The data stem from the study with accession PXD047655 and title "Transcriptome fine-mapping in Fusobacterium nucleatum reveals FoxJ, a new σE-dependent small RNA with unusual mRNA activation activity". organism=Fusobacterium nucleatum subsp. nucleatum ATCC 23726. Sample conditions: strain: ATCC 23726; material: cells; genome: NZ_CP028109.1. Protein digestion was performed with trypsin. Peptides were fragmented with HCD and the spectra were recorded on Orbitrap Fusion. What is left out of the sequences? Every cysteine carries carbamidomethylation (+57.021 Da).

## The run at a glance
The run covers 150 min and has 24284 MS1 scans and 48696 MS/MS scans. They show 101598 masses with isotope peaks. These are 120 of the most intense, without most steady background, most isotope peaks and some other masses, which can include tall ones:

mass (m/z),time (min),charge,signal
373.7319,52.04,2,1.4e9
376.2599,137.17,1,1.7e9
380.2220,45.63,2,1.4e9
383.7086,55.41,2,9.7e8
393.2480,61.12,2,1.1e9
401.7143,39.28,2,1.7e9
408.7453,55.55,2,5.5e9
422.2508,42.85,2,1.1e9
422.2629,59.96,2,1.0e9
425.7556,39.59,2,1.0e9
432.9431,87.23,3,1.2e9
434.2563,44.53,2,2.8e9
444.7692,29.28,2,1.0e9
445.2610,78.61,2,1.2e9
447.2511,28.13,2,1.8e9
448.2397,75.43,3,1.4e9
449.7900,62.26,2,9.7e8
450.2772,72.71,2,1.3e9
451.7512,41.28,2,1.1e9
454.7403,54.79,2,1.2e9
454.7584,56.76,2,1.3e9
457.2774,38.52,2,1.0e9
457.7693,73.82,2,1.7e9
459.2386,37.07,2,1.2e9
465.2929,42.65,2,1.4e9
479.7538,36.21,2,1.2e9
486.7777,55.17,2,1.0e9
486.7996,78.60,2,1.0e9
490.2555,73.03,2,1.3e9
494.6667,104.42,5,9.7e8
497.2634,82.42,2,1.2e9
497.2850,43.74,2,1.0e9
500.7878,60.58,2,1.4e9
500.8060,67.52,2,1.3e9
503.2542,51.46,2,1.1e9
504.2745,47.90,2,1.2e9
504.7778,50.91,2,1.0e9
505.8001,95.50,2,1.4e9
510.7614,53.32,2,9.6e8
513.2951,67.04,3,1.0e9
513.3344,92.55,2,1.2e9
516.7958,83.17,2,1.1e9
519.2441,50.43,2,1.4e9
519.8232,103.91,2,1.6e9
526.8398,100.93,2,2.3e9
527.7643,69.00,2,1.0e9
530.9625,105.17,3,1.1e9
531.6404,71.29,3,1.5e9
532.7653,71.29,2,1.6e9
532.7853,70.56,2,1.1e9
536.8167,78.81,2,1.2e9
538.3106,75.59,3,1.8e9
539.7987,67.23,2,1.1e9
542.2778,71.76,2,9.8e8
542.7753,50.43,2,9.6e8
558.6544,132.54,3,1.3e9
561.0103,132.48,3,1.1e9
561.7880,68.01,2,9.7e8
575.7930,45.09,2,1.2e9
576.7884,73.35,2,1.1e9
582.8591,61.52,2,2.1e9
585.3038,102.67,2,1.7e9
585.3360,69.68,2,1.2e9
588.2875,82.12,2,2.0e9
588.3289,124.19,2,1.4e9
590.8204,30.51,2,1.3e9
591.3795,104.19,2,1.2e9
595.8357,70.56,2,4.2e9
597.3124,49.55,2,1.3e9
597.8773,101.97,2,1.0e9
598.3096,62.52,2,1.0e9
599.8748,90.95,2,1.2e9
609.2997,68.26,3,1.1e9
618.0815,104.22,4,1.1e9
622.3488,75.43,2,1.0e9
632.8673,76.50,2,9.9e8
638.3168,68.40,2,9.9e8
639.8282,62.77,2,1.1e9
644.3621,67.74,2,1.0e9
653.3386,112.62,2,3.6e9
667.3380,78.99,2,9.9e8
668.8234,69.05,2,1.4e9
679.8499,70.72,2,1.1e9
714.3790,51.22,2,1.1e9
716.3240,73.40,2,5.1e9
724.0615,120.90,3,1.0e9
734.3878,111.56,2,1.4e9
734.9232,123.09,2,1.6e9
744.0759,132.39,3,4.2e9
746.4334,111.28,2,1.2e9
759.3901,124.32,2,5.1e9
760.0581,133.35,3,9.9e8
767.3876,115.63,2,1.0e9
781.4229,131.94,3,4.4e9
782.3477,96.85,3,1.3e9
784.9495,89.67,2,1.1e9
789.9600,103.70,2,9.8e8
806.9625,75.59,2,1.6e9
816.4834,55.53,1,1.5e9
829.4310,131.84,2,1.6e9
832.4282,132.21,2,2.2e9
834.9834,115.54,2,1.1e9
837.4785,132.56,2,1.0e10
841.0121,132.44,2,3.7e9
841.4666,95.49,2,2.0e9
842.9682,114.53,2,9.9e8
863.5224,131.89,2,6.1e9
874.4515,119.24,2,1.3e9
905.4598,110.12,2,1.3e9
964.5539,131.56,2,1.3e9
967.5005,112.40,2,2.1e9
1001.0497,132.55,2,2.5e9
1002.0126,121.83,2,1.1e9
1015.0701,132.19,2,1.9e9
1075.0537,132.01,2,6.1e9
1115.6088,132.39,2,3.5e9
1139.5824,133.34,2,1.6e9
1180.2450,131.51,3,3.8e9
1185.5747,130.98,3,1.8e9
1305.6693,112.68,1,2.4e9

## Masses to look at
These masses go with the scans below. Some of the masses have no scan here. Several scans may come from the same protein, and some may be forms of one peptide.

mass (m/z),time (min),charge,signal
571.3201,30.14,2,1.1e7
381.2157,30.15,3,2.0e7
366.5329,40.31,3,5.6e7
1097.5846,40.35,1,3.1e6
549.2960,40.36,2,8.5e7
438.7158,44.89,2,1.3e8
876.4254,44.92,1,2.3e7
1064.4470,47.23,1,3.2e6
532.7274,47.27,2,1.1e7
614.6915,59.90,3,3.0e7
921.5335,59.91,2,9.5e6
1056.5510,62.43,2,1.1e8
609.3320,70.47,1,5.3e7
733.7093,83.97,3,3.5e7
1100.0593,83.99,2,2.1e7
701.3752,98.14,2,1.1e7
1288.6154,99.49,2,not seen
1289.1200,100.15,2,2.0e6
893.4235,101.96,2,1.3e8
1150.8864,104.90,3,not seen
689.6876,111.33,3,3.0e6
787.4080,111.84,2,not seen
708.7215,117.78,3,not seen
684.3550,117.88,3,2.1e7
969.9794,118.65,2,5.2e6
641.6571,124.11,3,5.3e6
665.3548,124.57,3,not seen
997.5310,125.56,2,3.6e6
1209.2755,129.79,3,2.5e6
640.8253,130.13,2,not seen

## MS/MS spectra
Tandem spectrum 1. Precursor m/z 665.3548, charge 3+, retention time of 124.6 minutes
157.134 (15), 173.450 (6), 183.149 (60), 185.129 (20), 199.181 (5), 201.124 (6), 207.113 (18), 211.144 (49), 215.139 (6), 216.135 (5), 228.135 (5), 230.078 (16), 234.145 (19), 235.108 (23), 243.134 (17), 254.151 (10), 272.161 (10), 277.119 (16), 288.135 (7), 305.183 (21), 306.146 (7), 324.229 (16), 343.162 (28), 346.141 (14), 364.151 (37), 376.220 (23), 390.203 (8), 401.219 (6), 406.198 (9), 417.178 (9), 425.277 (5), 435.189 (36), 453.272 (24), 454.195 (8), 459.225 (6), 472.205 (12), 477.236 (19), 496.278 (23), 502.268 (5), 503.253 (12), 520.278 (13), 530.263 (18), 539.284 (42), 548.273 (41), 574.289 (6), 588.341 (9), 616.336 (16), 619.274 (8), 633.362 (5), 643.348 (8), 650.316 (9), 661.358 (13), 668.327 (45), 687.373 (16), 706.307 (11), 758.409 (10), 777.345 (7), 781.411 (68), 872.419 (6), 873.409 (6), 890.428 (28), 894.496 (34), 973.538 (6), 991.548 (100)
Shortlist:
* IASFEINDIPLIEYAASK (99%)
Identified fragments:
ion	m/z
a2	157.13
IP-CO internal	183.15
b2	185.13
SF-CO internal	207.11
IP internal	211.14
EI-CO internal	215.14
y2-H2O	216.14
IN internal	228.14
ND internal	230.08
y2	234.15
SF internal	235.11
EI internal	243.13
b3-H2O	254.15
b3	272.16
FE internal	277.12
ASF-H2O internal	288.14
y3	305.18
ASF internal	306.15
IPL internal	324.23
IND internal	343.16
SFE-H2O internal	346.14
SFE internal	364.15
y4	376.22
FEI internal	390.20
b4-H2O	401.22
IEY internal	406.20
ASFE internal	435.19
PLIE internal	453.27
EIND internal	472.21
SFEI internal	477.24
y9^2	496.28
a5	520.28
b5-H2O	530.26
y5	539.28
b5	548.27
PLIEY internal	616.34
a6	633.36
b6-H2O	643.35
y6-H2O	650.32
b6	661.36
y6	668.33
PLIEYA internal	687.37
y7	781.41
b8-H2O	872.42
b8-NH3	873.41
b8	890.43
y8	894.50
y9-H2O	973.54
y9	991.55

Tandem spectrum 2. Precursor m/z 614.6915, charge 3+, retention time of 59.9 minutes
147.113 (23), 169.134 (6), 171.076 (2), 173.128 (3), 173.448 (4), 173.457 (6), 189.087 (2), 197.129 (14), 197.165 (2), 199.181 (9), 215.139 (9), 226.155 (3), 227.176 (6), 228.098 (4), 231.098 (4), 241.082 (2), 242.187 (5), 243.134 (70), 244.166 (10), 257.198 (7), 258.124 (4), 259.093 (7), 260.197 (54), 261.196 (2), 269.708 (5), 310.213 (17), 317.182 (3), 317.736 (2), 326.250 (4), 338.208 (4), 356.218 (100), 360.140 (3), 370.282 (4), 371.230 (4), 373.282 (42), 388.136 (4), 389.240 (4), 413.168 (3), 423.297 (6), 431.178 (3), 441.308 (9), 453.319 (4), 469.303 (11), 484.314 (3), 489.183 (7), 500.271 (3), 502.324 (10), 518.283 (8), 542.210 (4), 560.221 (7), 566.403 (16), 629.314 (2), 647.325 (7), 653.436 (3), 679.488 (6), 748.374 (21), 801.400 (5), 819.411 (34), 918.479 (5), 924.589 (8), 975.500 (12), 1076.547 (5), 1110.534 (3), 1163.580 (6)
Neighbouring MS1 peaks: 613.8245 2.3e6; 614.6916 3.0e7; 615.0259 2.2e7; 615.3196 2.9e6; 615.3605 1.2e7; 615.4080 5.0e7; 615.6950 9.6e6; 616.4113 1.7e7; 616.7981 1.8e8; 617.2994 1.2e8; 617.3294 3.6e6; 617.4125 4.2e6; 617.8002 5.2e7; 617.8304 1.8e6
Shortlist:
* KKPVIISTGVATEEEIK (99%)
Identified fragments:
ion	m/z
y1	147.11
y2-H2O	242.19
b2	257.20
y2	260.20
PVI internal	310.21
TEE internal	360.14
y3-H2O	371.23
EEE internal	388.14
y3	389.24
PVII internal	423.30
ATEE internal	431.18
b4	453.32
TEEE internal	489.18
y4-H2O	500.27
y4	518.28
b5	566.40
y5-H2O	629.31
y5	647.33
b6	679.49
y6	748.37
y7-H2O	801.40
y7	819.41
y8	918.48
b9	924.59
y9	975.50
y10	1076.55
y11	1163.58

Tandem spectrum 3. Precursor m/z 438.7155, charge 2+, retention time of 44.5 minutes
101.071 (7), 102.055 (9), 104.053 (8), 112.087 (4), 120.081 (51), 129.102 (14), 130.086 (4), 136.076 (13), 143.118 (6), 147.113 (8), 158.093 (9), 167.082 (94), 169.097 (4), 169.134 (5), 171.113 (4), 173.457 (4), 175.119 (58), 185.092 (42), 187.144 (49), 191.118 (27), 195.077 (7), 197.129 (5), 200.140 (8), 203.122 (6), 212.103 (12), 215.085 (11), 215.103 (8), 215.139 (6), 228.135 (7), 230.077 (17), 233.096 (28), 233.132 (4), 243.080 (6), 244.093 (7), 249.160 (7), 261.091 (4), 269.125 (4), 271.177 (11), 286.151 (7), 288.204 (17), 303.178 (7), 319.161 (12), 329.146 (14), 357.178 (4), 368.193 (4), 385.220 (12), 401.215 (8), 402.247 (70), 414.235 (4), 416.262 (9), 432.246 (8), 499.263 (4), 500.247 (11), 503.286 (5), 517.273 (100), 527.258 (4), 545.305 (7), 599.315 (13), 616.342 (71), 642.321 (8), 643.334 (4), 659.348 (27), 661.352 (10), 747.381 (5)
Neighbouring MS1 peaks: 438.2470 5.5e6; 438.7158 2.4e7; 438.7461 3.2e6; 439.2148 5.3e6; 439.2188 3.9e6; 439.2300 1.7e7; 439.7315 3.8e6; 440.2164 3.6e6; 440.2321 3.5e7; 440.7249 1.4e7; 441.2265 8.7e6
Shortlist:
* EMVDNIR (99%)
Identified fragments:
ion	m/z
a1	102.06
M immonium	104.05
R-NH3 immonium	112.09
y1-NH3	158.09
y1	175.12
NI-CO internal	200.14
VD internal	215.10
NI internal	228.14
DN internal	230.08
a2	233.10
b2-H2O	243.08
b2	261.09
y2-NH3	271.18
y2	288.20
VDN internal	329.15
y3-NH3	385.22
y3	402.25
y4-H2O	499.26
y4-NH3	500.25
y4	517.27
y5-NH3	599.32
y5	616.34
y6	747.38

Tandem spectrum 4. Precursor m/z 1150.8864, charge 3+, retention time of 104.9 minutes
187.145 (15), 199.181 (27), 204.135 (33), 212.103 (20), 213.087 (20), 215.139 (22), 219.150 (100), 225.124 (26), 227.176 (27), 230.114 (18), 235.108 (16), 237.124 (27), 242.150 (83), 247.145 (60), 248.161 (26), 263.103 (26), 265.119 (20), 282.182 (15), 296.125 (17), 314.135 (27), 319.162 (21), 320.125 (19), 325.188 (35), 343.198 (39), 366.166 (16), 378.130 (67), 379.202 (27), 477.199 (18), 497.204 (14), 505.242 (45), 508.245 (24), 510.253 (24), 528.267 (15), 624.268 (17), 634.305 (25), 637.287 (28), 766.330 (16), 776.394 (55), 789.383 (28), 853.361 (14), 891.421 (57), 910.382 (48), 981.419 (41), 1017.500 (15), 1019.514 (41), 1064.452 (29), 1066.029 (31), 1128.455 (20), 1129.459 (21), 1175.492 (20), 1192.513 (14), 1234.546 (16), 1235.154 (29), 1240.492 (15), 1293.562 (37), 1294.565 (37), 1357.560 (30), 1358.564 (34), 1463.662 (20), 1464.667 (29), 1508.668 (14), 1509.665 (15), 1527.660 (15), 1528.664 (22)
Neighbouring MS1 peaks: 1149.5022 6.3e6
Shortlist:
* IQTYTPDTLTLNCNNEYFQIKDGTIWDGK as its M+2 isotope (75%)
* something else (25%)
Identified fragments:
ion	m/z
y2	204.14
b2-NH3	225.12
b2	242.15
TPD-H2O internal	296.13
TPD internal	314.14
y3	319.16
b3-H2O	325.19
b3	343.20
TYT internal	366.17
YTPD internal	477.20
y4	505.24
PDTLT internal	528.27
y7	776.39
y8	891.42
y9	1019.51

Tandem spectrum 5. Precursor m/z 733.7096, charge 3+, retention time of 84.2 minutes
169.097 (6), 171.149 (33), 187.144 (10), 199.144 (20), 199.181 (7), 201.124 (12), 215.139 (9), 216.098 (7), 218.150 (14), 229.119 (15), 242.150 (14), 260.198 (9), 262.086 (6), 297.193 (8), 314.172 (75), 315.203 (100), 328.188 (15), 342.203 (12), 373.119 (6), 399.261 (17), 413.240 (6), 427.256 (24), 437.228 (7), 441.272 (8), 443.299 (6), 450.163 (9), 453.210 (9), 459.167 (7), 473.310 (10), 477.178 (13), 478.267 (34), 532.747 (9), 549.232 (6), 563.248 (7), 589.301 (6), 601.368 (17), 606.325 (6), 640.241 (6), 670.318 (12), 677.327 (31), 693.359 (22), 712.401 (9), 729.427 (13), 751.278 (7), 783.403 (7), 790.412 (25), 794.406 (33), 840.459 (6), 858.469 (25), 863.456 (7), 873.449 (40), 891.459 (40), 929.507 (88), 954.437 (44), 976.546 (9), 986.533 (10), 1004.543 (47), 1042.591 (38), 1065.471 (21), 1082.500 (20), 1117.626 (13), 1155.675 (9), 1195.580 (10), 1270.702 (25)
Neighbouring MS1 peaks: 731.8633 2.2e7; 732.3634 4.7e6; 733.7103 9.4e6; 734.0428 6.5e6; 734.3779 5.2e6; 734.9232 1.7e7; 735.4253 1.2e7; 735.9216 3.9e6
Shortlist:
* KVGNYDITLLQCTSQYPAK (99%)
Identified fragments:
ion	m/z
PA internal	169.10
IT-CO internal	187.14
y2-NH3	201.12
IT internal	215.14
SQ internal	216.10
y2	218.15
DI internal	229.12
LQ internal	242.15
CT internal	262.09
y3-H2O	297.19
y3	315.20
b8-H2O^2	437.23
GNYD internal	450.16
QCTS internal	477.18
y4	478.27
y9-H2O^2	532.75
y5-NH3	589.30
y5	606.33
b6	677.33
y6	693.36
b7	790.41
y7	794.41
b8-H2O	873.45
b8	891.46
y8	954.44
a9	976.55
b9-H2O	986.53
b9	1004.54
y9-NH3	1065.47
y9	1082.50
b10	1117.63
y10	1195.58

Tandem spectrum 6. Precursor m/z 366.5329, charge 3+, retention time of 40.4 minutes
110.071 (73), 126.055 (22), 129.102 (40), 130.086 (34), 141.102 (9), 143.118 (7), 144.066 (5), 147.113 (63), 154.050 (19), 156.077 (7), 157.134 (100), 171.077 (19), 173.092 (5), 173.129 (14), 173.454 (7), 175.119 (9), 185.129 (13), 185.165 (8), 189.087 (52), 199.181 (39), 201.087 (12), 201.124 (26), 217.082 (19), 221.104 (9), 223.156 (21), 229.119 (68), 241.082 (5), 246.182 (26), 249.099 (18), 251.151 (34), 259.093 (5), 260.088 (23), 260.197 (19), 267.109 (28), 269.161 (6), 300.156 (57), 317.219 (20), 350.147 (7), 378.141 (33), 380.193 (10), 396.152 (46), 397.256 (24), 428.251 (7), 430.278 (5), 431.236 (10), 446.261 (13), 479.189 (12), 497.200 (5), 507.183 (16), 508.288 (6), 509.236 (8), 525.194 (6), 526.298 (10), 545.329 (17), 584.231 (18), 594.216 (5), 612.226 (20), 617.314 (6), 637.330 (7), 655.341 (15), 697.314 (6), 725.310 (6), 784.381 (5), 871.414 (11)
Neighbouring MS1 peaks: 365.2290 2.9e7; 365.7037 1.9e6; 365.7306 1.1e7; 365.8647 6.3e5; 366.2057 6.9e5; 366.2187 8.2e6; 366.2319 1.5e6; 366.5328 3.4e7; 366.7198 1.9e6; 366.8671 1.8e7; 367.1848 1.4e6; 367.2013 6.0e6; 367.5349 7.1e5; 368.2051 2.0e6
Shortlist:
* IISEEEHLK (99%)
Identified fragments:
ion	m/z
H immonium	110.07
y1-H2O	129.10
y1-NH3	130.09
y1	147.11
a2	199.18
y2	260.20
EEH-H2O internal	378.14
EHL internal	380.19
EEH internal	396.15
y3	397.26
y4-H2O	508.29
EEHL internal	509.24
EEEH internal	525.19
y4	526.30
y5-H2O	637.33
y5	655.34
y6	784.38
y7	871.41

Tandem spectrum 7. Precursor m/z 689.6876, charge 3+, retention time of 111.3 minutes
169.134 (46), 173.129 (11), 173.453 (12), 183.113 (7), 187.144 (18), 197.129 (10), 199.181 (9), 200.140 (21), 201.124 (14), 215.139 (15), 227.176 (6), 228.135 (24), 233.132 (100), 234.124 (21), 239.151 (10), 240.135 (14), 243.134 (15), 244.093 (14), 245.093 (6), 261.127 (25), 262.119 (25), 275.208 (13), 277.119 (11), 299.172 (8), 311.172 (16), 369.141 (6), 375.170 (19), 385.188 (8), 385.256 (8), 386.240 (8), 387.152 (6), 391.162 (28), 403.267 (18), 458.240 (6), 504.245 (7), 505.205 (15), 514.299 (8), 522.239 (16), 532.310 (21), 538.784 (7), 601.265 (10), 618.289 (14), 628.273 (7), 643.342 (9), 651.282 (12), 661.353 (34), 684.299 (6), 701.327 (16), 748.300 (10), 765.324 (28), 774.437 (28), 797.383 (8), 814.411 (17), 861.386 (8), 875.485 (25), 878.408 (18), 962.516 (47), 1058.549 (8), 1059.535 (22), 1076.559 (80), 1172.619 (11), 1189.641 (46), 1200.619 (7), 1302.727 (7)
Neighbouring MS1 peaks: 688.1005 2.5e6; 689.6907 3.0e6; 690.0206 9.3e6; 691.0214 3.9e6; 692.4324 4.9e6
Shortlist:
* M[+15.9949]INFENILNSTLEEQKK (99%)
Identified fragments:
ion	m/z
TL-CO internal	187.14
b2-CH4SO	197.13
IL-CO internal	199.18
IN-CO internal	200.14
TL internal	215.14
IL internal	227.18
IN internal	228.14
a2	233.13
NF-CO internal	234.12
LE internal	243.13
EN internal	244.09
b2	261.13
NF internal	262.12
y2	275.21
FE internal	277.12
b3-CH4SO	311.17
EEQ-H2O internal	369.14
b3	375.17
y3-H2O	385.26
y3-NH3	386.24
EEQ internal	387.15
NFE internal	391.16
y3	403.27
b4-CH4SO	458.24
INFE internal	504.25
NFEN internal	505.21
y4-H2O	514.30
b4	522.24
y4	532.31
y9^2	538.78
y5-H2O	643.34
b5	651.28
y5	661.35
b6-CH4SO	701.33
b6-NH3	748.30
b6	765.32
y6	774.44
b7-CH4SO	814.41
b7-NH3	861.39
y7	875.49
b7	878.41
y8	962.52
y9-H2O	1058.55
y9-NH3	1059.54
y9	1076.56
y10-NH3	1172.62
y10	1189.64
y11	1302.73

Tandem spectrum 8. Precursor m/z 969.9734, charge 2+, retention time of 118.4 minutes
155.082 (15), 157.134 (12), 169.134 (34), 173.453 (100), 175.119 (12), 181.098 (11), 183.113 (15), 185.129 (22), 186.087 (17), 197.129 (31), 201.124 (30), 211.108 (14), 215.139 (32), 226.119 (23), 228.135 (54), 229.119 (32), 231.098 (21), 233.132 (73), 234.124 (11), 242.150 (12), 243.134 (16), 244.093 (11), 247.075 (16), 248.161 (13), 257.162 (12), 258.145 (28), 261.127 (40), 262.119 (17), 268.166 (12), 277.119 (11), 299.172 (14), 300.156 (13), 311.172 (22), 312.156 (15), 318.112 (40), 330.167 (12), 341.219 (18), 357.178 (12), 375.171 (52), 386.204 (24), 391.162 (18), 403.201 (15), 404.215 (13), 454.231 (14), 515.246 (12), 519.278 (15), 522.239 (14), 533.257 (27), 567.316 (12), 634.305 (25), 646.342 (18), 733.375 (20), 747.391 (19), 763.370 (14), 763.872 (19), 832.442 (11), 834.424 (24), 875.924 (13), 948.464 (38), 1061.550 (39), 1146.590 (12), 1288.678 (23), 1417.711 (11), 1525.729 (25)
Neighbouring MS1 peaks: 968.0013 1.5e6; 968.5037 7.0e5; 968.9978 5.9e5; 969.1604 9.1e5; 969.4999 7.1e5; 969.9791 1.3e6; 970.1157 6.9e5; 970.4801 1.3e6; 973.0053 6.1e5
Relative to scan 7, this peptide measures about 128.11 Da lighter. The peaks in common include that scan's b2, b3 and b4. Moved by the same mass: that scan's y5 to 533.26 (y4 here), y6 to 646.34 (y5 here), y7 to 747.39 (y6 here), y8 to 834.42 (y7 here), y9 to 948.46 (y8 here).
Shortlist:
* M[+15.9949]INFENILNSTLEEQK (90%)
Identified fragments:
ion	m/z
b2-CH4SO	197.13
a2	233.13
y2-H2O	257.16
y2-NH3	258.15
b2	261.13
b3-CH4SO	311.17
NIL internal	341.22
ENI internal	357.18
b3	375.17
y3-H2O	386.20
NFE internal	391.16
y3	404.22
y4-H2O	515.25
b4	522.24
y4	533.26
y5	646.34
y6	747.39
y7	834.42
y8	948.46
y9	1061.55
y11	1288.68
y12	1417.71

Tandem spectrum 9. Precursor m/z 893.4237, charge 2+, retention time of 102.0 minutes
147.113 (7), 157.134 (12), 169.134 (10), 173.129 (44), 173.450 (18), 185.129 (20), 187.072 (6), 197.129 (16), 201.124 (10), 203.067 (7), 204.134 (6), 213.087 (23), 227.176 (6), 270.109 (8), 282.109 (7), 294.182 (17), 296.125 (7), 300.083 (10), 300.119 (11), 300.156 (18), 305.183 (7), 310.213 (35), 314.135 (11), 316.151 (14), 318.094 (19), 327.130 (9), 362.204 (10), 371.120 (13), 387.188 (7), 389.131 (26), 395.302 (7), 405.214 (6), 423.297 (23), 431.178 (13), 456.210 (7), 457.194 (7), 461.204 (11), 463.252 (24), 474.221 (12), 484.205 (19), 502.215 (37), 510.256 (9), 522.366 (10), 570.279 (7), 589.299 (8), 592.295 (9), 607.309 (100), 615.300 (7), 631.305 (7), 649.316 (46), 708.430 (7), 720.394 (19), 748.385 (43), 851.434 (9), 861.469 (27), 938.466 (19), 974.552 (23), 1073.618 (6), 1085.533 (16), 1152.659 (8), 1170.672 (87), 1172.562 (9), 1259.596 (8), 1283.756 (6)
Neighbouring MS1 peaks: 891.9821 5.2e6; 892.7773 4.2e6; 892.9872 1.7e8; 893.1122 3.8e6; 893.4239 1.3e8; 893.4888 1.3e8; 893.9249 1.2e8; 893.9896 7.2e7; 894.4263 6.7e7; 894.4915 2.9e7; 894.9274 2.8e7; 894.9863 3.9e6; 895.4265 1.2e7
Shortlist:
* SIGGPDSSFSMLPSEFK (99%)
Identified fragments:
ion	m/z
y1	147.11
a2	173.13
b2	201.12
GPD internal	270.11
PDS-H2O internal	282.11
y2	294.18
PSE-H2O internal	296.13
PDS internal	300.12
PSE internal	314.14
GGPD internal	327.13
y3-H2O	405.21
PSEF internal	461.20
y4	510.26
y5-H2O	589.30
y5	607.31
y6	720.39
y7	851.43
y8	938.47
y9	1085.53
y10	1172.56
y11	1259.60

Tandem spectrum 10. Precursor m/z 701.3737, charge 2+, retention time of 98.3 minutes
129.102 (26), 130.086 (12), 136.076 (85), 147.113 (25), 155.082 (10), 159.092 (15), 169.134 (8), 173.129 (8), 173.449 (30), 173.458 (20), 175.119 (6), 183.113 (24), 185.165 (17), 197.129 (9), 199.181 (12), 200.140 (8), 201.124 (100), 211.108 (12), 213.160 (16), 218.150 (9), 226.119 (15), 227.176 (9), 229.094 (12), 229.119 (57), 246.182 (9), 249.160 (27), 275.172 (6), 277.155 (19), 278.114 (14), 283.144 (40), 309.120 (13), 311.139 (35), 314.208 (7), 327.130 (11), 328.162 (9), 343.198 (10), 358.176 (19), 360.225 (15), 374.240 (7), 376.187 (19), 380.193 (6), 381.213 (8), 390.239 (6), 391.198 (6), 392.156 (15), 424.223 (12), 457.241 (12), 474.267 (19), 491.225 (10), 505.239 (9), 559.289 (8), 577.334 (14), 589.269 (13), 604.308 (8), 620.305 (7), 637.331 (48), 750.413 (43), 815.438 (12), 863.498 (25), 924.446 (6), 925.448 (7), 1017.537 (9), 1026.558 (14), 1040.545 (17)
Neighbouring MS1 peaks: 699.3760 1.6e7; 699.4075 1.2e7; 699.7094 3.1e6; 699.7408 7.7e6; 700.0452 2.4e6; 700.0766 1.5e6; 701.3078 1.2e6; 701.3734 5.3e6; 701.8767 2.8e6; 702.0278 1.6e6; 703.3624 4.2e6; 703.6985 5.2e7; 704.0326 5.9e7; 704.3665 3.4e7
Shortlist:
* EVFYIIYNNVK (99%)
Identified fragments:
ion	m/z
y1-H2O	129.10
y1-NH3	130.09
Y immonium	136.08
y1	147.11
II-CO internal	199.18
a2	201.12
b2-H2O	211.11
II internal	227.18
NN internal	229.09
b2	229.12
y2	246.18
YI-CO internal	249.16
YI internal	277.16
YN internal	278.11
FY-CO internal	283.14
FY internal	311.14
NNV internal	328.16
y3-NH3	343.20
b3-H2O	358.18
y3	360.23
b3	376.19
YII internal	390.24
IYN internal	391.20
YNN internal	392.16
FYI internal	424.22
y4-NH3	457.24
y4	474.27
YNNV internal	491.23
IYNN internal	505.24
y5-NH3	620.31
y5	637.33
y6	750.41
y7	863.50
y8	1026.56

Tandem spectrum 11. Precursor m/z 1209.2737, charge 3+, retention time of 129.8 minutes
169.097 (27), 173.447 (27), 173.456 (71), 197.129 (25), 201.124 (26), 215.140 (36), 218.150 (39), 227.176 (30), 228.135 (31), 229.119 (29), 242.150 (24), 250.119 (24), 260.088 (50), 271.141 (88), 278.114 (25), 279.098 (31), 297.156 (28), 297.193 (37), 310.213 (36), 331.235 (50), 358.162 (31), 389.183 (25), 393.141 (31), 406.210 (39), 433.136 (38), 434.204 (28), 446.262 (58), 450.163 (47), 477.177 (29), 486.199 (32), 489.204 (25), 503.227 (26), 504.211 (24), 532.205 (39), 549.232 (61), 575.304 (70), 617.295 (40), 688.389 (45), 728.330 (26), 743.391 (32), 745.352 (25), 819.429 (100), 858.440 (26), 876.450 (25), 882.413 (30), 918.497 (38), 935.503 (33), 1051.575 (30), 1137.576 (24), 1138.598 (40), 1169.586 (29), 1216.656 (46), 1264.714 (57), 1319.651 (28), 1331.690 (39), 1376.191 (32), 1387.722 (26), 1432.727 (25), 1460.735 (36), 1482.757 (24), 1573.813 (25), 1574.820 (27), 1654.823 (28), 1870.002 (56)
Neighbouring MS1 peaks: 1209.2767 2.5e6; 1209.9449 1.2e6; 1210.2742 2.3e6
Shortlist:
* VGNYDITLLQCTSQYPAKLEDANLVMIEDLAK (99%)
Identified fragments:
ion	m/z
PA internal	169.10
IT-H2O internal	197.13
y2-NH3	201.12
IT internal	215.14
y2	218.15
LL internal	227.18
NL internal	228.14
DI internal	229.12
LQ internal	242.15
NY-CO internal	250.12
b3	271.14
NY internal	278.11
YD internal	279.10
PAK internal	297.19
y3	331.24
LED internal	358.16
QYP internal	389.18
NYD internal	393.14
a4	406.21
b4	434.20
y4	446.26
GNYD internal	450.16
QCTS internal	477.18
MIED internal	489.20
LQCT internal	503.23
b5-NH3	532.21
b5	549.23
y5	575.30
y6	688.39
b7-H2O	745.35
y7	819.43
b8-H2O	858.44
b8	876.45
y8	918.50
y17^2	935.50
y11	1216.66
y12	1331.69
y13	1460.74
y26^2	1482.76
y14	1573.81
y14 M+1	1574.82
y17	1870.00

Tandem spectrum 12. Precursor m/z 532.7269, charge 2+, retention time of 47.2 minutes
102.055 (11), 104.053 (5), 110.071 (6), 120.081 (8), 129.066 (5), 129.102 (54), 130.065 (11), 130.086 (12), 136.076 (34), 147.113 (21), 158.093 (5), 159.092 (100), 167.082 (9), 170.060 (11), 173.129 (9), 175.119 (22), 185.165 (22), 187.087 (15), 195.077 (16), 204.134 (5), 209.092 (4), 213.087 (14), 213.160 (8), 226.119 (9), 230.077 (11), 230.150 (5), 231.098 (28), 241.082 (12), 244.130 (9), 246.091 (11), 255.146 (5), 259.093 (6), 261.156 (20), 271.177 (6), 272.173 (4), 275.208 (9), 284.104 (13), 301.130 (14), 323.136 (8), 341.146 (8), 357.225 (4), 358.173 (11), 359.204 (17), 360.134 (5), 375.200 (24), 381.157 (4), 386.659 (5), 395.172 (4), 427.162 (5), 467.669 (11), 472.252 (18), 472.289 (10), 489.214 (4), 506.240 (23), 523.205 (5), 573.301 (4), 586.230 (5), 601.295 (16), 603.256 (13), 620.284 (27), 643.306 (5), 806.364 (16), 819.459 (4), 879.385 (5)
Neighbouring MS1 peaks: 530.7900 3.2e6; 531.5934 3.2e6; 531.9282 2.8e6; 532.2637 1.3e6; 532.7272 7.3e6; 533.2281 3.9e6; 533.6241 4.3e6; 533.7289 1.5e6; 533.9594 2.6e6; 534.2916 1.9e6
Shortlist:
* EEWNMNNK (99%)
Identified fragments:
ion	m/z
a1	102.06
M immonium	104.05
y1-H2O	129.10
y1-NH3	130.09
y1	147.11
W immonium	159.09
a2	231.10
b2-H2O	241.08
y2-NH3	244.13
NM internal	246.09
b2	259.09
y2	261.16
WN internal	301.13
y3-NH3	358.17
NMN internal	360.13
y3	375.20
y6-NH3^2	395.17
b3-H2O	427.16
y4-NH3	489.21
y4	506.24
y5-NH3	603.26
y5	620.28
y6	806.36

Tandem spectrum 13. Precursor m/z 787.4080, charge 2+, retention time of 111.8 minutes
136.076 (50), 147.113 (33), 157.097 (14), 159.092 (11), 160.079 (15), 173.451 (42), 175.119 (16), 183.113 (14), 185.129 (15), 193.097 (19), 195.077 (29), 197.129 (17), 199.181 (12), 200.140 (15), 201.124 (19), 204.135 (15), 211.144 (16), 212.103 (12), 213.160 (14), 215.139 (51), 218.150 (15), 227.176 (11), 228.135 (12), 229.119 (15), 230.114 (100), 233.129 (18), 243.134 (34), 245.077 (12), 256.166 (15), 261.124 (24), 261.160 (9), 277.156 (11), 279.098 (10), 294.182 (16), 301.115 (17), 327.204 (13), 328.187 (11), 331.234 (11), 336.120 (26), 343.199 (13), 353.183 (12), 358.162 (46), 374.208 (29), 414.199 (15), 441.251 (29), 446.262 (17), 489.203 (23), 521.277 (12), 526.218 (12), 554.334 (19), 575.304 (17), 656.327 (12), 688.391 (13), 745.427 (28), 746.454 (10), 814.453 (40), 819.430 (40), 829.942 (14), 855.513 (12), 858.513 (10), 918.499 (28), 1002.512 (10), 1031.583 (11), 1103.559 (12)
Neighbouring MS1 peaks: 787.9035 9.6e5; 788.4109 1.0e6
Against scan 11, this peptide measures about 2052.00 Da lighter. Shared peaks include scan 11's y2, y3, y4, y5, y6, y7 and y8.
Shortlist:
* LEDANLVMIEDLAK (99%)
Identified fragments:
ion	m/z
y1	147.11
y2-H2O	200.14
y2-NH3	201.12
a2	215.14
y2	218.15
b2	243.13
DAN internal	301.12
NLV internal	327.20
y3	331.23
b3	358.16
DANL internal	414.20
y4	446.26
MIED internal	489.20
b5-NH3	526.22
y5	575.30
b6	656.33
y6	688.39
y7	819.43
y8	918.50
y9	1031.58
Likely interfering peptide: TQLETGMPYIFFK [z=2] - b2 230.11, y2 294.18, b3 343.20, y3 441.25, y4 554.33, y6 814.45, y8 1002.51, y9 1103.56

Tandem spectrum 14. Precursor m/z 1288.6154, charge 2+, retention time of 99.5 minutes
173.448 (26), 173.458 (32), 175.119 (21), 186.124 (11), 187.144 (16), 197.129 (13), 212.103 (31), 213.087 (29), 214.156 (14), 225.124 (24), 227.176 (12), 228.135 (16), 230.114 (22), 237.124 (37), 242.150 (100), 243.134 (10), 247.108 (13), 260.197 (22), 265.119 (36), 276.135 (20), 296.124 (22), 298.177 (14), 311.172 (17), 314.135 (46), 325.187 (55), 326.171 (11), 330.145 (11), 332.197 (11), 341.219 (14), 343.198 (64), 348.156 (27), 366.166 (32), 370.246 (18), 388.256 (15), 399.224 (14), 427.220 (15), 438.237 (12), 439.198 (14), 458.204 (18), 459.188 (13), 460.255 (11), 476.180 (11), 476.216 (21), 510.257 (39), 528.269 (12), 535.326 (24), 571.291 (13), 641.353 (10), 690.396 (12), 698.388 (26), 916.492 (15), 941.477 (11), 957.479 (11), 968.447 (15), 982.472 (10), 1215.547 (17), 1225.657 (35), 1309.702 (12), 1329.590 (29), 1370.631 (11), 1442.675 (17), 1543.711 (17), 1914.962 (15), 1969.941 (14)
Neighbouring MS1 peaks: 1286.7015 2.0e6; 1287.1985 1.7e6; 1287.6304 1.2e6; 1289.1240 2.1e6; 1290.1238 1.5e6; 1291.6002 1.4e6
Shortlist:
* IQTYTPDTLTLNCNNEYFQIK (90%)
Identified fragments:
ion	m/z
a2	214.16
b2-NH3	225.12
b2	242.15
y2	260.20
TPD-H2O internal	296.12
TPD internal	314.14
b3-H2O	325.19
b3-NH3	326.17
b3	343.20
TYT-H2O internal	348.16
TYT internal	366.17
y3-H2O	370.25
y3	388.26
PDTL internal	427.22
YFQ internal	439.20
PDTLT internal	528.27
y4	535.33
PDTLTL internal	641.35
y5	698.39
y7	941.48
y9	1215.55
y10	1329.59
y11	1442.68
y12	1543.71
y16	1969.94

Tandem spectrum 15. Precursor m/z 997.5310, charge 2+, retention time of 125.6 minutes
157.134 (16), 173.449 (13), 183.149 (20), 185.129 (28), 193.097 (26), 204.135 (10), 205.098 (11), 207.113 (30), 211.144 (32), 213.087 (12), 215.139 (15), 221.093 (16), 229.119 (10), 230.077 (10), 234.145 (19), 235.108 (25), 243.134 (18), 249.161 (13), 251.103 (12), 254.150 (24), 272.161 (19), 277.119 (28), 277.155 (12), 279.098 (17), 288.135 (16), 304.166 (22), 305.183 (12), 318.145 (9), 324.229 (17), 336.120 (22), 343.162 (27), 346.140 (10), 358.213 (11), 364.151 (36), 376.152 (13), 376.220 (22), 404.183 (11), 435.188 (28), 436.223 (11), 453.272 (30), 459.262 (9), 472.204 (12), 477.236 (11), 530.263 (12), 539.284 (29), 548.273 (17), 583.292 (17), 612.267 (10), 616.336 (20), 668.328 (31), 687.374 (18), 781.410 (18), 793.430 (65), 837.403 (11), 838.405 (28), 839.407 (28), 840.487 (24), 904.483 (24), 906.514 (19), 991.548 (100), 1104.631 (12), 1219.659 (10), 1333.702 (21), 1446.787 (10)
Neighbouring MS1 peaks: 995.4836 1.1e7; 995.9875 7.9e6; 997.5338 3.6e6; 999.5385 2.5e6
The same neutral mass as scan 1, at another charge. Recurring here: that scan's b5, y2, y3, y4, y5, y6, y7 and y9.
Shortlist:
* IASFEINDIPLIEYAASK (99%)
Identified fragments:
ion	m/z
a2	157.13
b2	185.13
y2	234.15
b3-H2O	254.15
b3	272.16
y3	305.18
IPL internal	324.23
IND internal	343.16
SFE-H2O internal	346.14
y4-H2O	358.21
SFE internal	364.15
y4	376.22
ASFE internal	435.19
PLIE internal	453.27
EIND internal	472.20
SFEI internal	477.24
b5-H2O	530.26
y5	539.28
b5	548.27
PLIEY internal	616.34
y6	668.33
PLIEYA internal	687.37
y7	781.41
y9	991.55
y10	1104.63
y11	1219.66
y12	1333.70
y13	1446.79

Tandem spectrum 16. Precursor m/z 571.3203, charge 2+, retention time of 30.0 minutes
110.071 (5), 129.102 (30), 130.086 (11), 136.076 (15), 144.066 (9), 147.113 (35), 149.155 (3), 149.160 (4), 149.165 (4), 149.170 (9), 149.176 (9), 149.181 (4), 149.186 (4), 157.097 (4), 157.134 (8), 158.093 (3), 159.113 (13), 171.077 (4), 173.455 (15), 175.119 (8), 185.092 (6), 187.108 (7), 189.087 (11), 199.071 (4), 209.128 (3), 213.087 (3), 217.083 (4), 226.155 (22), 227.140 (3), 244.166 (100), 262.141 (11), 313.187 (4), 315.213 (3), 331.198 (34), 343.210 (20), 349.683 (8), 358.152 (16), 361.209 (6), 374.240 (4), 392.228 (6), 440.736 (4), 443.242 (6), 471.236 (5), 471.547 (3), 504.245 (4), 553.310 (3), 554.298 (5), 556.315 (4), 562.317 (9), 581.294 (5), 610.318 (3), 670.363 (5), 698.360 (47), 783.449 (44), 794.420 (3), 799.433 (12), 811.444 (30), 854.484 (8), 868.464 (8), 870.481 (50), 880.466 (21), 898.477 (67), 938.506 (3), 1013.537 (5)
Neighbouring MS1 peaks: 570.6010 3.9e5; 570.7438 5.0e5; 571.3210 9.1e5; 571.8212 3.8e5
Shortlist:
* SVRPSNGISPK (99%)
Identified fragments:
ion	m/z
y1-H2O	129.10
y1-NH3	130.09
y1	147.11
PS-CO internal	157.10
a2	159.11
PS internal	185.09
b2	187.11
y2-H2O	226.16
y2-NH3	227.14
y2	244.17
y3-H2O	313.19
a3	315.21
y3	331.20
b3	343.21
b7^2	349.68
b9-H2O^2	440.74
p-H2O^2	562.32
a7	670.36
b7	698.36
a8	783.45
b8-NH3	794.42
y8	799.43
b8	811.44
a9	870.48
b9-H2O	880.47
b9	898.48
y9-NH3	938.51

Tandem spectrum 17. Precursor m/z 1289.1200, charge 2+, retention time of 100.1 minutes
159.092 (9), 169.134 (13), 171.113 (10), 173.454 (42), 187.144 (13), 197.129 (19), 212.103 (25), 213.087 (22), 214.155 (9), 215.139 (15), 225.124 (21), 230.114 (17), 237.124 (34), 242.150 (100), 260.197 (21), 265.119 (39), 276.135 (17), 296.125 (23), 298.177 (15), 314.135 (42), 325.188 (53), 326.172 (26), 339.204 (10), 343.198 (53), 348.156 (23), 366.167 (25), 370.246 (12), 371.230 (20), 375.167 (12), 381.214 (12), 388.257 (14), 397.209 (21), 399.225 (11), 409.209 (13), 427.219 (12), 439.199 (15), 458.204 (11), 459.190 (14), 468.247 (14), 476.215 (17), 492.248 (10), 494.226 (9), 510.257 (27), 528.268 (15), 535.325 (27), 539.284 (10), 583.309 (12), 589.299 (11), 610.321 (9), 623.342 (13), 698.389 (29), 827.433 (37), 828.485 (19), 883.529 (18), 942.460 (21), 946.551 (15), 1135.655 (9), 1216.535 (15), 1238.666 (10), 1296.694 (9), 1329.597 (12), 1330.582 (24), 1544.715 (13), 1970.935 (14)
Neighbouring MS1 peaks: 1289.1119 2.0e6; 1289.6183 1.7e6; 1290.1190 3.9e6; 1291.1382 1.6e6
Against scan 14, this peptide measures about 1.01 Da heavier. The peaks in common include that scan's b2, b3, y2, y3, y4 and y5. Moved by the same mass: scan 14's y9 to 1216.54, y10 to 1330.58, y12 to 1544.72, y16 to 1970.94.
Shortlist:
* IQTYTPDTLTLNCNN[+0.9840]EYFQIK (98%)
Identified fragments:
ion	m/z
a2	214.16
b2-NH3	225.12
b2	242.15
y2	260.20
TPD-H2O internal	296.13
TPD internal	314.14
b3-H2O	325.19
b3-NH3	326.17
b3	343.20
TYT-H2O internal	348.16
TYT internal	366.17
y3-H2O	370.25
y3-NH3	371.23
y3	388.26
PDTL internal	427.22
YFQ internal	439.20
QTYT internal	494.23
PDTLT internal	528.27
y4	535.33
b5-H2O	589.30
y5	698.39
y6	827.43
y7	942.46
y9	1216.54
y10	1330.58
y12	1544.72
y16	1970.94

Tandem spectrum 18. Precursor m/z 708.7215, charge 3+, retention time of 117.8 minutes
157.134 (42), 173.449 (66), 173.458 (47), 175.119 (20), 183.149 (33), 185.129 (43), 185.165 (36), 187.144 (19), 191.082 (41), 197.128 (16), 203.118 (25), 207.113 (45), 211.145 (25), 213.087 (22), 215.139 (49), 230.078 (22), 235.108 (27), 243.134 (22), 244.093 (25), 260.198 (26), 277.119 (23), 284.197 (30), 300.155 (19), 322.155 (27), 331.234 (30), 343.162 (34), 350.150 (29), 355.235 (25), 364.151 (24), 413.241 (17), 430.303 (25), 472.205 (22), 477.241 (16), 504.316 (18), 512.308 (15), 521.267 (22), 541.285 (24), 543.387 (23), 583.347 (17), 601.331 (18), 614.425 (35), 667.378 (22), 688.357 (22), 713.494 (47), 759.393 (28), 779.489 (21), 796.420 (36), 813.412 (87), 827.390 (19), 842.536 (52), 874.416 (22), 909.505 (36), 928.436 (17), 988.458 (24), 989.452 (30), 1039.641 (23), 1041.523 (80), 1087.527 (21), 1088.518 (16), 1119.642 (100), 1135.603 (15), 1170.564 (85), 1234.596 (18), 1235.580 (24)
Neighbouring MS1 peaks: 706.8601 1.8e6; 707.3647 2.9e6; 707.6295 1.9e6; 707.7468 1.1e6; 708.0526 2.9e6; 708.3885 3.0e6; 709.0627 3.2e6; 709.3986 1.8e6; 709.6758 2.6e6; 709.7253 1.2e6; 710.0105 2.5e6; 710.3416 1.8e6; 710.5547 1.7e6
Shortlist:
* IASFEINDIPLIEYAASKK as its M+2 isotope (90%)
Identified fragments:
ion	m/z
a2	157.13
b2	185.13
y5	504.32
y6	667.38
y7	796.42
y8	909.51
y10	1119.64

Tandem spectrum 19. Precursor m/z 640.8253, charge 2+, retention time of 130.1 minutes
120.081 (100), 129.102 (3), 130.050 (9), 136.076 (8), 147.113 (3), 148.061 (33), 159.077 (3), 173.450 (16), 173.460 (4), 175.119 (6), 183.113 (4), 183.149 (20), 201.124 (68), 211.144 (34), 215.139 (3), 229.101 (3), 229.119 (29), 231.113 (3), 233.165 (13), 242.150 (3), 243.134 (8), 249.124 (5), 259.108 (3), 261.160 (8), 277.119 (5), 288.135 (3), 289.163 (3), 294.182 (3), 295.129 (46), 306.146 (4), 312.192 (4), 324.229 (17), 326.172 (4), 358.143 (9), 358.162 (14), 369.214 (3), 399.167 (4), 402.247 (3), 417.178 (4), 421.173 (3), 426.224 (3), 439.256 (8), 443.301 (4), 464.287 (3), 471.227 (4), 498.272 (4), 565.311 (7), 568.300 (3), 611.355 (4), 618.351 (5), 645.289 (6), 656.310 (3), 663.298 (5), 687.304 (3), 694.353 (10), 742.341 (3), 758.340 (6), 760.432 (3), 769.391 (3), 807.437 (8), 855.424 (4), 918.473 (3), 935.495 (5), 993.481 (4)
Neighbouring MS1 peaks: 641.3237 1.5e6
Shortlist:
* DLEFGTPLLFE (99%)
Identified fragments:
ion	m/z
F immonium	120.08
y1-H2O	130.05
y1	148.06
GT internal	159.08
PL-CO internal	183.15
a2	201.12
PL internal	211.14
LE-CO internal	215.14
b2	229.12
LF-CO internal	233.17
LE internal	243.13
LF internal	261.16
y2-H2O	277.12
FGT-H2O internal	288.14
TPL-H2O internal	294.18
y2	295.13
FGT internal	306.15
TPL internal	312.19
PLL internal	324.23
b3	358.16
GTPL internal	369.21
y5	618.35
b6-H2O	645.29
b6	663.30
b7-H2O	742.34
b8-H2O	855.42

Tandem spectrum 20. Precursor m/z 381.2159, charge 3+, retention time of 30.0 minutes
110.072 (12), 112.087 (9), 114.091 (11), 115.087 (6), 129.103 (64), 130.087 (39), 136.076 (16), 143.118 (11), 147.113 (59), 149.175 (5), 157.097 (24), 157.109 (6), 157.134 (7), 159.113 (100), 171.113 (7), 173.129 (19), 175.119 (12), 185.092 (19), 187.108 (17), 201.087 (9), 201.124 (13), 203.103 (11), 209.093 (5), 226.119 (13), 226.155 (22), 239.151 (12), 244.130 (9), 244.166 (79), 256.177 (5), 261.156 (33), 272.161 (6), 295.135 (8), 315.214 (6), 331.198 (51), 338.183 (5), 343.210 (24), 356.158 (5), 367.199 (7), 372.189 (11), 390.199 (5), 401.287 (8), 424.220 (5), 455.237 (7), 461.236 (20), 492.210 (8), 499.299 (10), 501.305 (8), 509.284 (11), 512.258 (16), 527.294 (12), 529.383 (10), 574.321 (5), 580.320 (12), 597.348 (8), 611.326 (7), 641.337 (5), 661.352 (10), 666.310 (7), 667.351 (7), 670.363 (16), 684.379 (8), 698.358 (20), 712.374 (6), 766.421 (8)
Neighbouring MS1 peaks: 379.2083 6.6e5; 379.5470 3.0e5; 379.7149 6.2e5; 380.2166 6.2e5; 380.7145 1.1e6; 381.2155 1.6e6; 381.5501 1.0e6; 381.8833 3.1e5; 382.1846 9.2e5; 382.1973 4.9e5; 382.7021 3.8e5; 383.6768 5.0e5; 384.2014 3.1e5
The same neutral mass as scan 16, at another charge and at about the same time. Shared peaks include scan 16's b2, b3, b7, y1, y2 and y3.
Shortlist:
* SVRPSNGISPK (99%)
Identified fragments:
ion	m/z
R-NH3 immonium	112.09
y1-H2O	129.10
y1-NH3	130.09
GI-CO internal	143.12
y1	147.11
y3-H2O^2	157.10
a2	159.11
GI internal	171.11
IS-CO internal	173.13
PS internal	185.09
b2	187.11
IS internal	201.12
y2-H2O	226.16
y2	244.17
VR internal	256.18
a3	315.21
y3	331.20
b3	343.21
PSNG internal	356.16
SNGI internal	372.19
RPSN internal	455.24
a5	499.30
y5	501.31
b5-H2O	509.28
b5	527.29
b6	641.34
a7	670.36
b7	698.36

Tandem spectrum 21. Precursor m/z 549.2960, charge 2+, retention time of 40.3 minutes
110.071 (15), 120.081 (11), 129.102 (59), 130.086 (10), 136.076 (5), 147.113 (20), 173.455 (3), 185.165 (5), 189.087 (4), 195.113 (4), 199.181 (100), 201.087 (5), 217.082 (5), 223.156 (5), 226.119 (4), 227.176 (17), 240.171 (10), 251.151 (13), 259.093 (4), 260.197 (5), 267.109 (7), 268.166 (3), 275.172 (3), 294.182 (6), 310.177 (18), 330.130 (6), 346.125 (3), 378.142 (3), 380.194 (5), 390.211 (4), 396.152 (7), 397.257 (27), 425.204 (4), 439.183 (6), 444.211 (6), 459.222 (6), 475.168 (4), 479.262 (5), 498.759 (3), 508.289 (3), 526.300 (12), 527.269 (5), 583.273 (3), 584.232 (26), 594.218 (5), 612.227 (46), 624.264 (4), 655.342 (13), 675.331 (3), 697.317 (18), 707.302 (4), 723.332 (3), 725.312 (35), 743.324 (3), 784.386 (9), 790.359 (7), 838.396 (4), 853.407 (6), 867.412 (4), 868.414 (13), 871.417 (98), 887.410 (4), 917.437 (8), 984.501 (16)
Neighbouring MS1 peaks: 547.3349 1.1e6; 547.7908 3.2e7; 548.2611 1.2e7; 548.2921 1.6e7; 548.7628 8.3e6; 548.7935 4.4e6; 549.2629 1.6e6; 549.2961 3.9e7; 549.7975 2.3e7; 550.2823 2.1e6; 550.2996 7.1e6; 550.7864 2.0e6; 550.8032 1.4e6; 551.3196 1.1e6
The same neutral mass as scan 6, in a different charge state and at about the same time. Shared peaks include scan 6's y1, y2, y3, y4, y5, y6 and y7.
Shortlist:
* IISEEEHLK (99%)
Identified fragments:
ion	m/z
H immonium	110.07
y1-H2O	129.10
y1-NH3	130.09
y1	147.11
SE-CO internal	189.09
a2	199.18
SE internal	217.08
HL-CO internal	223.16
b2	227.18
HL internal	251.15
EE internal	259.09
y2	260.20
EH internal	267.11
SEE internal	346.13
EEH-H2O internal	378.14
EHL internal	380.19
EEH internal	396.15
y3	397.26
SEEE internal	475.17
y4-H2O	508.29
y4	526.30
y5	655.34
y6	784.39
b7	838.40
y7-H2O	853.41
y7	871.42
y8	984.50

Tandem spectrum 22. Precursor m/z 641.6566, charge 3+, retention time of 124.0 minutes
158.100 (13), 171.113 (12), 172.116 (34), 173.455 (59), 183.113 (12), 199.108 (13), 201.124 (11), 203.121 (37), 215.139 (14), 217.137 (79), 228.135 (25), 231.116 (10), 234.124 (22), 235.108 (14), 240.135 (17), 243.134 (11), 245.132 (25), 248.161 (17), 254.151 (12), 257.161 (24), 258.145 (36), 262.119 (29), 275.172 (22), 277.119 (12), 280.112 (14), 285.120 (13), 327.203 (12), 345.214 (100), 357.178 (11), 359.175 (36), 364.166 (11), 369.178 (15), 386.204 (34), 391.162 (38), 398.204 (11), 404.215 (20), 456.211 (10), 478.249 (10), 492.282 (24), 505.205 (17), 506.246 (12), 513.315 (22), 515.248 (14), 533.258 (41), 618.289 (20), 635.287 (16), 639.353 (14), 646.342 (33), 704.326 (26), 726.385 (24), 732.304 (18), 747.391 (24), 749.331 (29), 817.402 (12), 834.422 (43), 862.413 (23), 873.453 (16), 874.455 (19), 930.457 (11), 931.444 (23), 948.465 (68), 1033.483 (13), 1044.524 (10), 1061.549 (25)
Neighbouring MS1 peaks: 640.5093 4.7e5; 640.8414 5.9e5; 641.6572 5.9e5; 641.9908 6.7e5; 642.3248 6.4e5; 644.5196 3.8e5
Against scan 8, this peptide measures about 15.98 Da lighter. Shared peaks include that scan's y3, y4, y5, y6, y7, y8 and y9. Shifted by that mass: that scan's b4 to 506.25.
Shortlist:
* MINFENILNSTLEEQK (99%)
Identified fragments:
ion	m/z
TL internal	215.14
a2	217.14
IN internal	228.14
NF-CO internal	234.12
LE internal	243.13
b2	245.13
y2-H2O	257.16
y2-NH3	258.15
NF internal	262.12
y2	275.17
FE internal	277.12
ENI internal	357.18
b3	359.18
y3-H2O	386.20
NFE internal	391.16
y3	404.22
a4	478.25
NFEN internal	505.21
b4	506.25
y4-H2O	515.25
y4	533.26
b5	635.29
y5	646.34
b6-NH3	732.30
y6	747.39
b6	749.33
y7-NH3	817.40
y7	834.42
b7	862.41
y8-H2O	930.46
y8-NH3	931.44
y8	948.47
y9-NH3	1044.52
y9	1061.55

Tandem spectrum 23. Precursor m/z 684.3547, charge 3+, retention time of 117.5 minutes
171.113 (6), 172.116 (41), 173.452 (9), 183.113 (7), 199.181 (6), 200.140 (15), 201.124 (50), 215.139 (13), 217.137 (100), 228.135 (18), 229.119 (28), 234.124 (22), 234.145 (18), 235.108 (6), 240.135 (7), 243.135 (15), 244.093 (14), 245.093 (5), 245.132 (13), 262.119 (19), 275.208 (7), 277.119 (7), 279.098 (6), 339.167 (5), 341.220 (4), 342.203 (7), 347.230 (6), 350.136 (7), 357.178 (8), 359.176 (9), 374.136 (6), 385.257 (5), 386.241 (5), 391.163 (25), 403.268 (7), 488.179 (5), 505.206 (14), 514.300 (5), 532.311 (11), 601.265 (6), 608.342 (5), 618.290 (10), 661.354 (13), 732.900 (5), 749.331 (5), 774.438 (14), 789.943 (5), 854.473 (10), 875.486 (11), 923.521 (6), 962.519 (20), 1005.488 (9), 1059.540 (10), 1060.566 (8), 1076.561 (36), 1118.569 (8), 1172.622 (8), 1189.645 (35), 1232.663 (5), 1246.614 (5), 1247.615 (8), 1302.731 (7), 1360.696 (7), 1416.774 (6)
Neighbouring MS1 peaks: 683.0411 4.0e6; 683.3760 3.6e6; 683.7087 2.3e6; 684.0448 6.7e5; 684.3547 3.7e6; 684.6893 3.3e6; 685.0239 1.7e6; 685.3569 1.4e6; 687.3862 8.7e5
Relative to scan 7, this peptide measures about 16.00 Da lighter. Shared peaks include scan 7's y4, y5, y6, y7, y8, y9, y10 and y11. Moved by the same mass: that scan's b2 to 245.13, b3 to 359.18, b6 to 749.33.
Shortlist:
* MINFENILNSTLEEQKK (99%)
Identified fragments:
ion	m/z
a2	217.14
b2	245.13
y2	275.21
ENI-H2O internal	339.17
NIL internal	341.22
ENI internal	357.18
b3	359.18
y3-H2O	385.26
y3-NH3	386.24
NFE internal	391.16
y3	403.27
NFEN internal	505.21
y4-H2O	514.30
y4	532.31
y5	661.35
b6	749.33
y6	774.44
y7	875.49
y8	962.52
y9-NH3	1059.54
y9	1076.56
y10-NH3	1172.62
y10	1189.65
y11	1302.73
y12	1416.77

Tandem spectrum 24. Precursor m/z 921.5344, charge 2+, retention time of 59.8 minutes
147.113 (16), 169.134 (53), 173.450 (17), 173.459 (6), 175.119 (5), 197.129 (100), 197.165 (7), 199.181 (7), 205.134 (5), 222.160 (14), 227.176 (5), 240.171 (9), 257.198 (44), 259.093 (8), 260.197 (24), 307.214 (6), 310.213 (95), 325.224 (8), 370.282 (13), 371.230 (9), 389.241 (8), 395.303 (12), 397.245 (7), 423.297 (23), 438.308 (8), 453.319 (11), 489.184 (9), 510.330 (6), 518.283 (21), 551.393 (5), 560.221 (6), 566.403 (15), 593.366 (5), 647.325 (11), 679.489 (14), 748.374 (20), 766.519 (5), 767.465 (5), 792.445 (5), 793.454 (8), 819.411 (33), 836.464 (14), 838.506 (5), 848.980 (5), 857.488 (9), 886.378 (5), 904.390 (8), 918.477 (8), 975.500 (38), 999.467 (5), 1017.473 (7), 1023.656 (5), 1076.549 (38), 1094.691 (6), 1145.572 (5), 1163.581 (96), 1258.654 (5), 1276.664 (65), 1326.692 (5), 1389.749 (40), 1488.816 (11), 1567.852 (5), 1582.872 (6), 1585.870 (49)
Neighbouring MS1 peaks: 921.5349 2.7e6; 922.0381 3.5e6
Same neutral mass as scan 2, at another charge and at about the same time. The peaks in common include scan 2's y4, y5, y6, y7, y8, y9, y10 and y11.
Shortlist:
* KKPVIISTGVATEEEIK (99%)
Identified fragments:
ion	m/z
y1	147.11
PV-CO internal	169.13
PV internal	197.13
II-CO internal	199.18
II internal	227.18
b2-NH3	240.17
b2	257.20
EE internal	259.09
y2	260.20
PVI internal	310.21
KPV internal	325.22
y3-H2O	371.23
y3	389.24
PVII internal	423.30
KPVI internal	438.31
b4	453.32
TEEE internal	489.18
PVIIS internal	510.33
y4	518.28
b5	566.40
y5	647.33
b6	679.49
y6	748.37
b7	766.52
y7	819.41
y16-NH3^2	848.98
y16^2	857.49
y8	918.48
y9	975.50
b10	1023.66
y10	1076.55
b11	1094.69
y11-H2O	1145.57
y11	1163.58
y12-H2O	1258.65
y12	1276.66
y13	1389.75
y14	1488.82
y15-H2O	1567.85
b15	1582.87
y15	1585.87

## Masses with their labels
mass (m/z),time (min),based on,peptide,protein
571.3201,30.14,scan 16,SVRPSNGISPK,pseI
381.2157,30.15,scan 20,SVRPSNGISPK,pseI
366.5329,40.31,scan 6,IISEEEHLK,pseI
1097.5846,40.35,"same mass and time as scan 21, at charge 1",IISEEEHLK,pseI
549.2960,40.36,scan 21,IISEEEHLK,pseI
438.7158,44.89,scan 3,EMVDNIR,pseI
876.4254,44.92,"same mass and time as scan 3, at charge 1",EMVDNIR,pseI
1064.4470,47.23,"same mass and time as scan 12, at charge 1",EEWNMNNK,pseI
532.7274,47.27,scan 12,EEWNMNNK,pseI
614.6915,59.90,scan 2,KKPVIISTGVATEEEIK,pseI
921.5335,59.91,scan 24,KKPVIISTGVATEEEIK,pseI
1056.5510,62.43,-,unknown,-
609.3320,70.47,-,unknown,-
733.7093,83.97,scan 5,KVGNYDITLLQCTSQYPAK,pseI
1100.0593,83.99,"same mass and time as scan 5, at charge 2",KVGNYDITLLQCTSQYPAK,pseI
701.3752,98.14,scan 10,EVFYIIYNNVK,pseI
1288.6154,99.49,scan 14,IQTYTPDTLTLNCNNEYFQIK,pseI
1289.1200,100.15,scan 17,IQTYTPDTLTLNCNN[+0.9840]EYFQIK,pseI
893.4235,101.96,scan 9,SIGGPDSSFSMLPSEFK,pseI
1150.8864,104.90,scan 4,IQTYTPDTLTLNCNNEYFQIKDGTIWDGK as its M+2 isotope (uncertain),"pseI, if the peptide is right"
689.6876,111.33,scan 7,M[+15.9949]INFENILNSTLEEQKK,pseI
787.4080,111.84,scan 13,LEDANLVMIEDLAK,pseI
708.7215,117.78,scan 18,IASFEINDIPLIEYAASKK as its M+2 isotope,pseI
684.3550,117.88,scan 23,MINFENILNSTLEEQKK,pseI
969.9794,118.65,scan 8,M[+15.9949]INFENILNSTLEEQK,pseI
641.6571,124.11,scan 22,MINFENILNSTLEEQK,pseI
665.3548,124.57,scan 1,IASFEINDIPLIEYAASK,pseI
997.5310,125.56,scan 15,IASFEINDIPLIEYAASK,pseI
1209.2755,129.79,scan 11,VGNYDITLLQCTSQYPAKLEDANLVMIEDLAK,pseI
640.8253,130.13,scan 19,DLEFGTPLLFE,pseI

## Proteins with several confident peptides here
- Scans 1, 2, 3, 5, 6, 7, 8, 9, 10, 11, 12, 13, 14, 15, 16, 17, 18, 19, 20, 21, 22, 23 and 24: 16 peptides of Pseudaminic acid synthase (pseI, D5RFF8). These scans cover residues 1-17, 36-44, 56-66, 163-170, 205-225, 286-320, 328-360, 398-421, 467-477 and 490-500 of its 508 residues. Scan 4 may belong here too.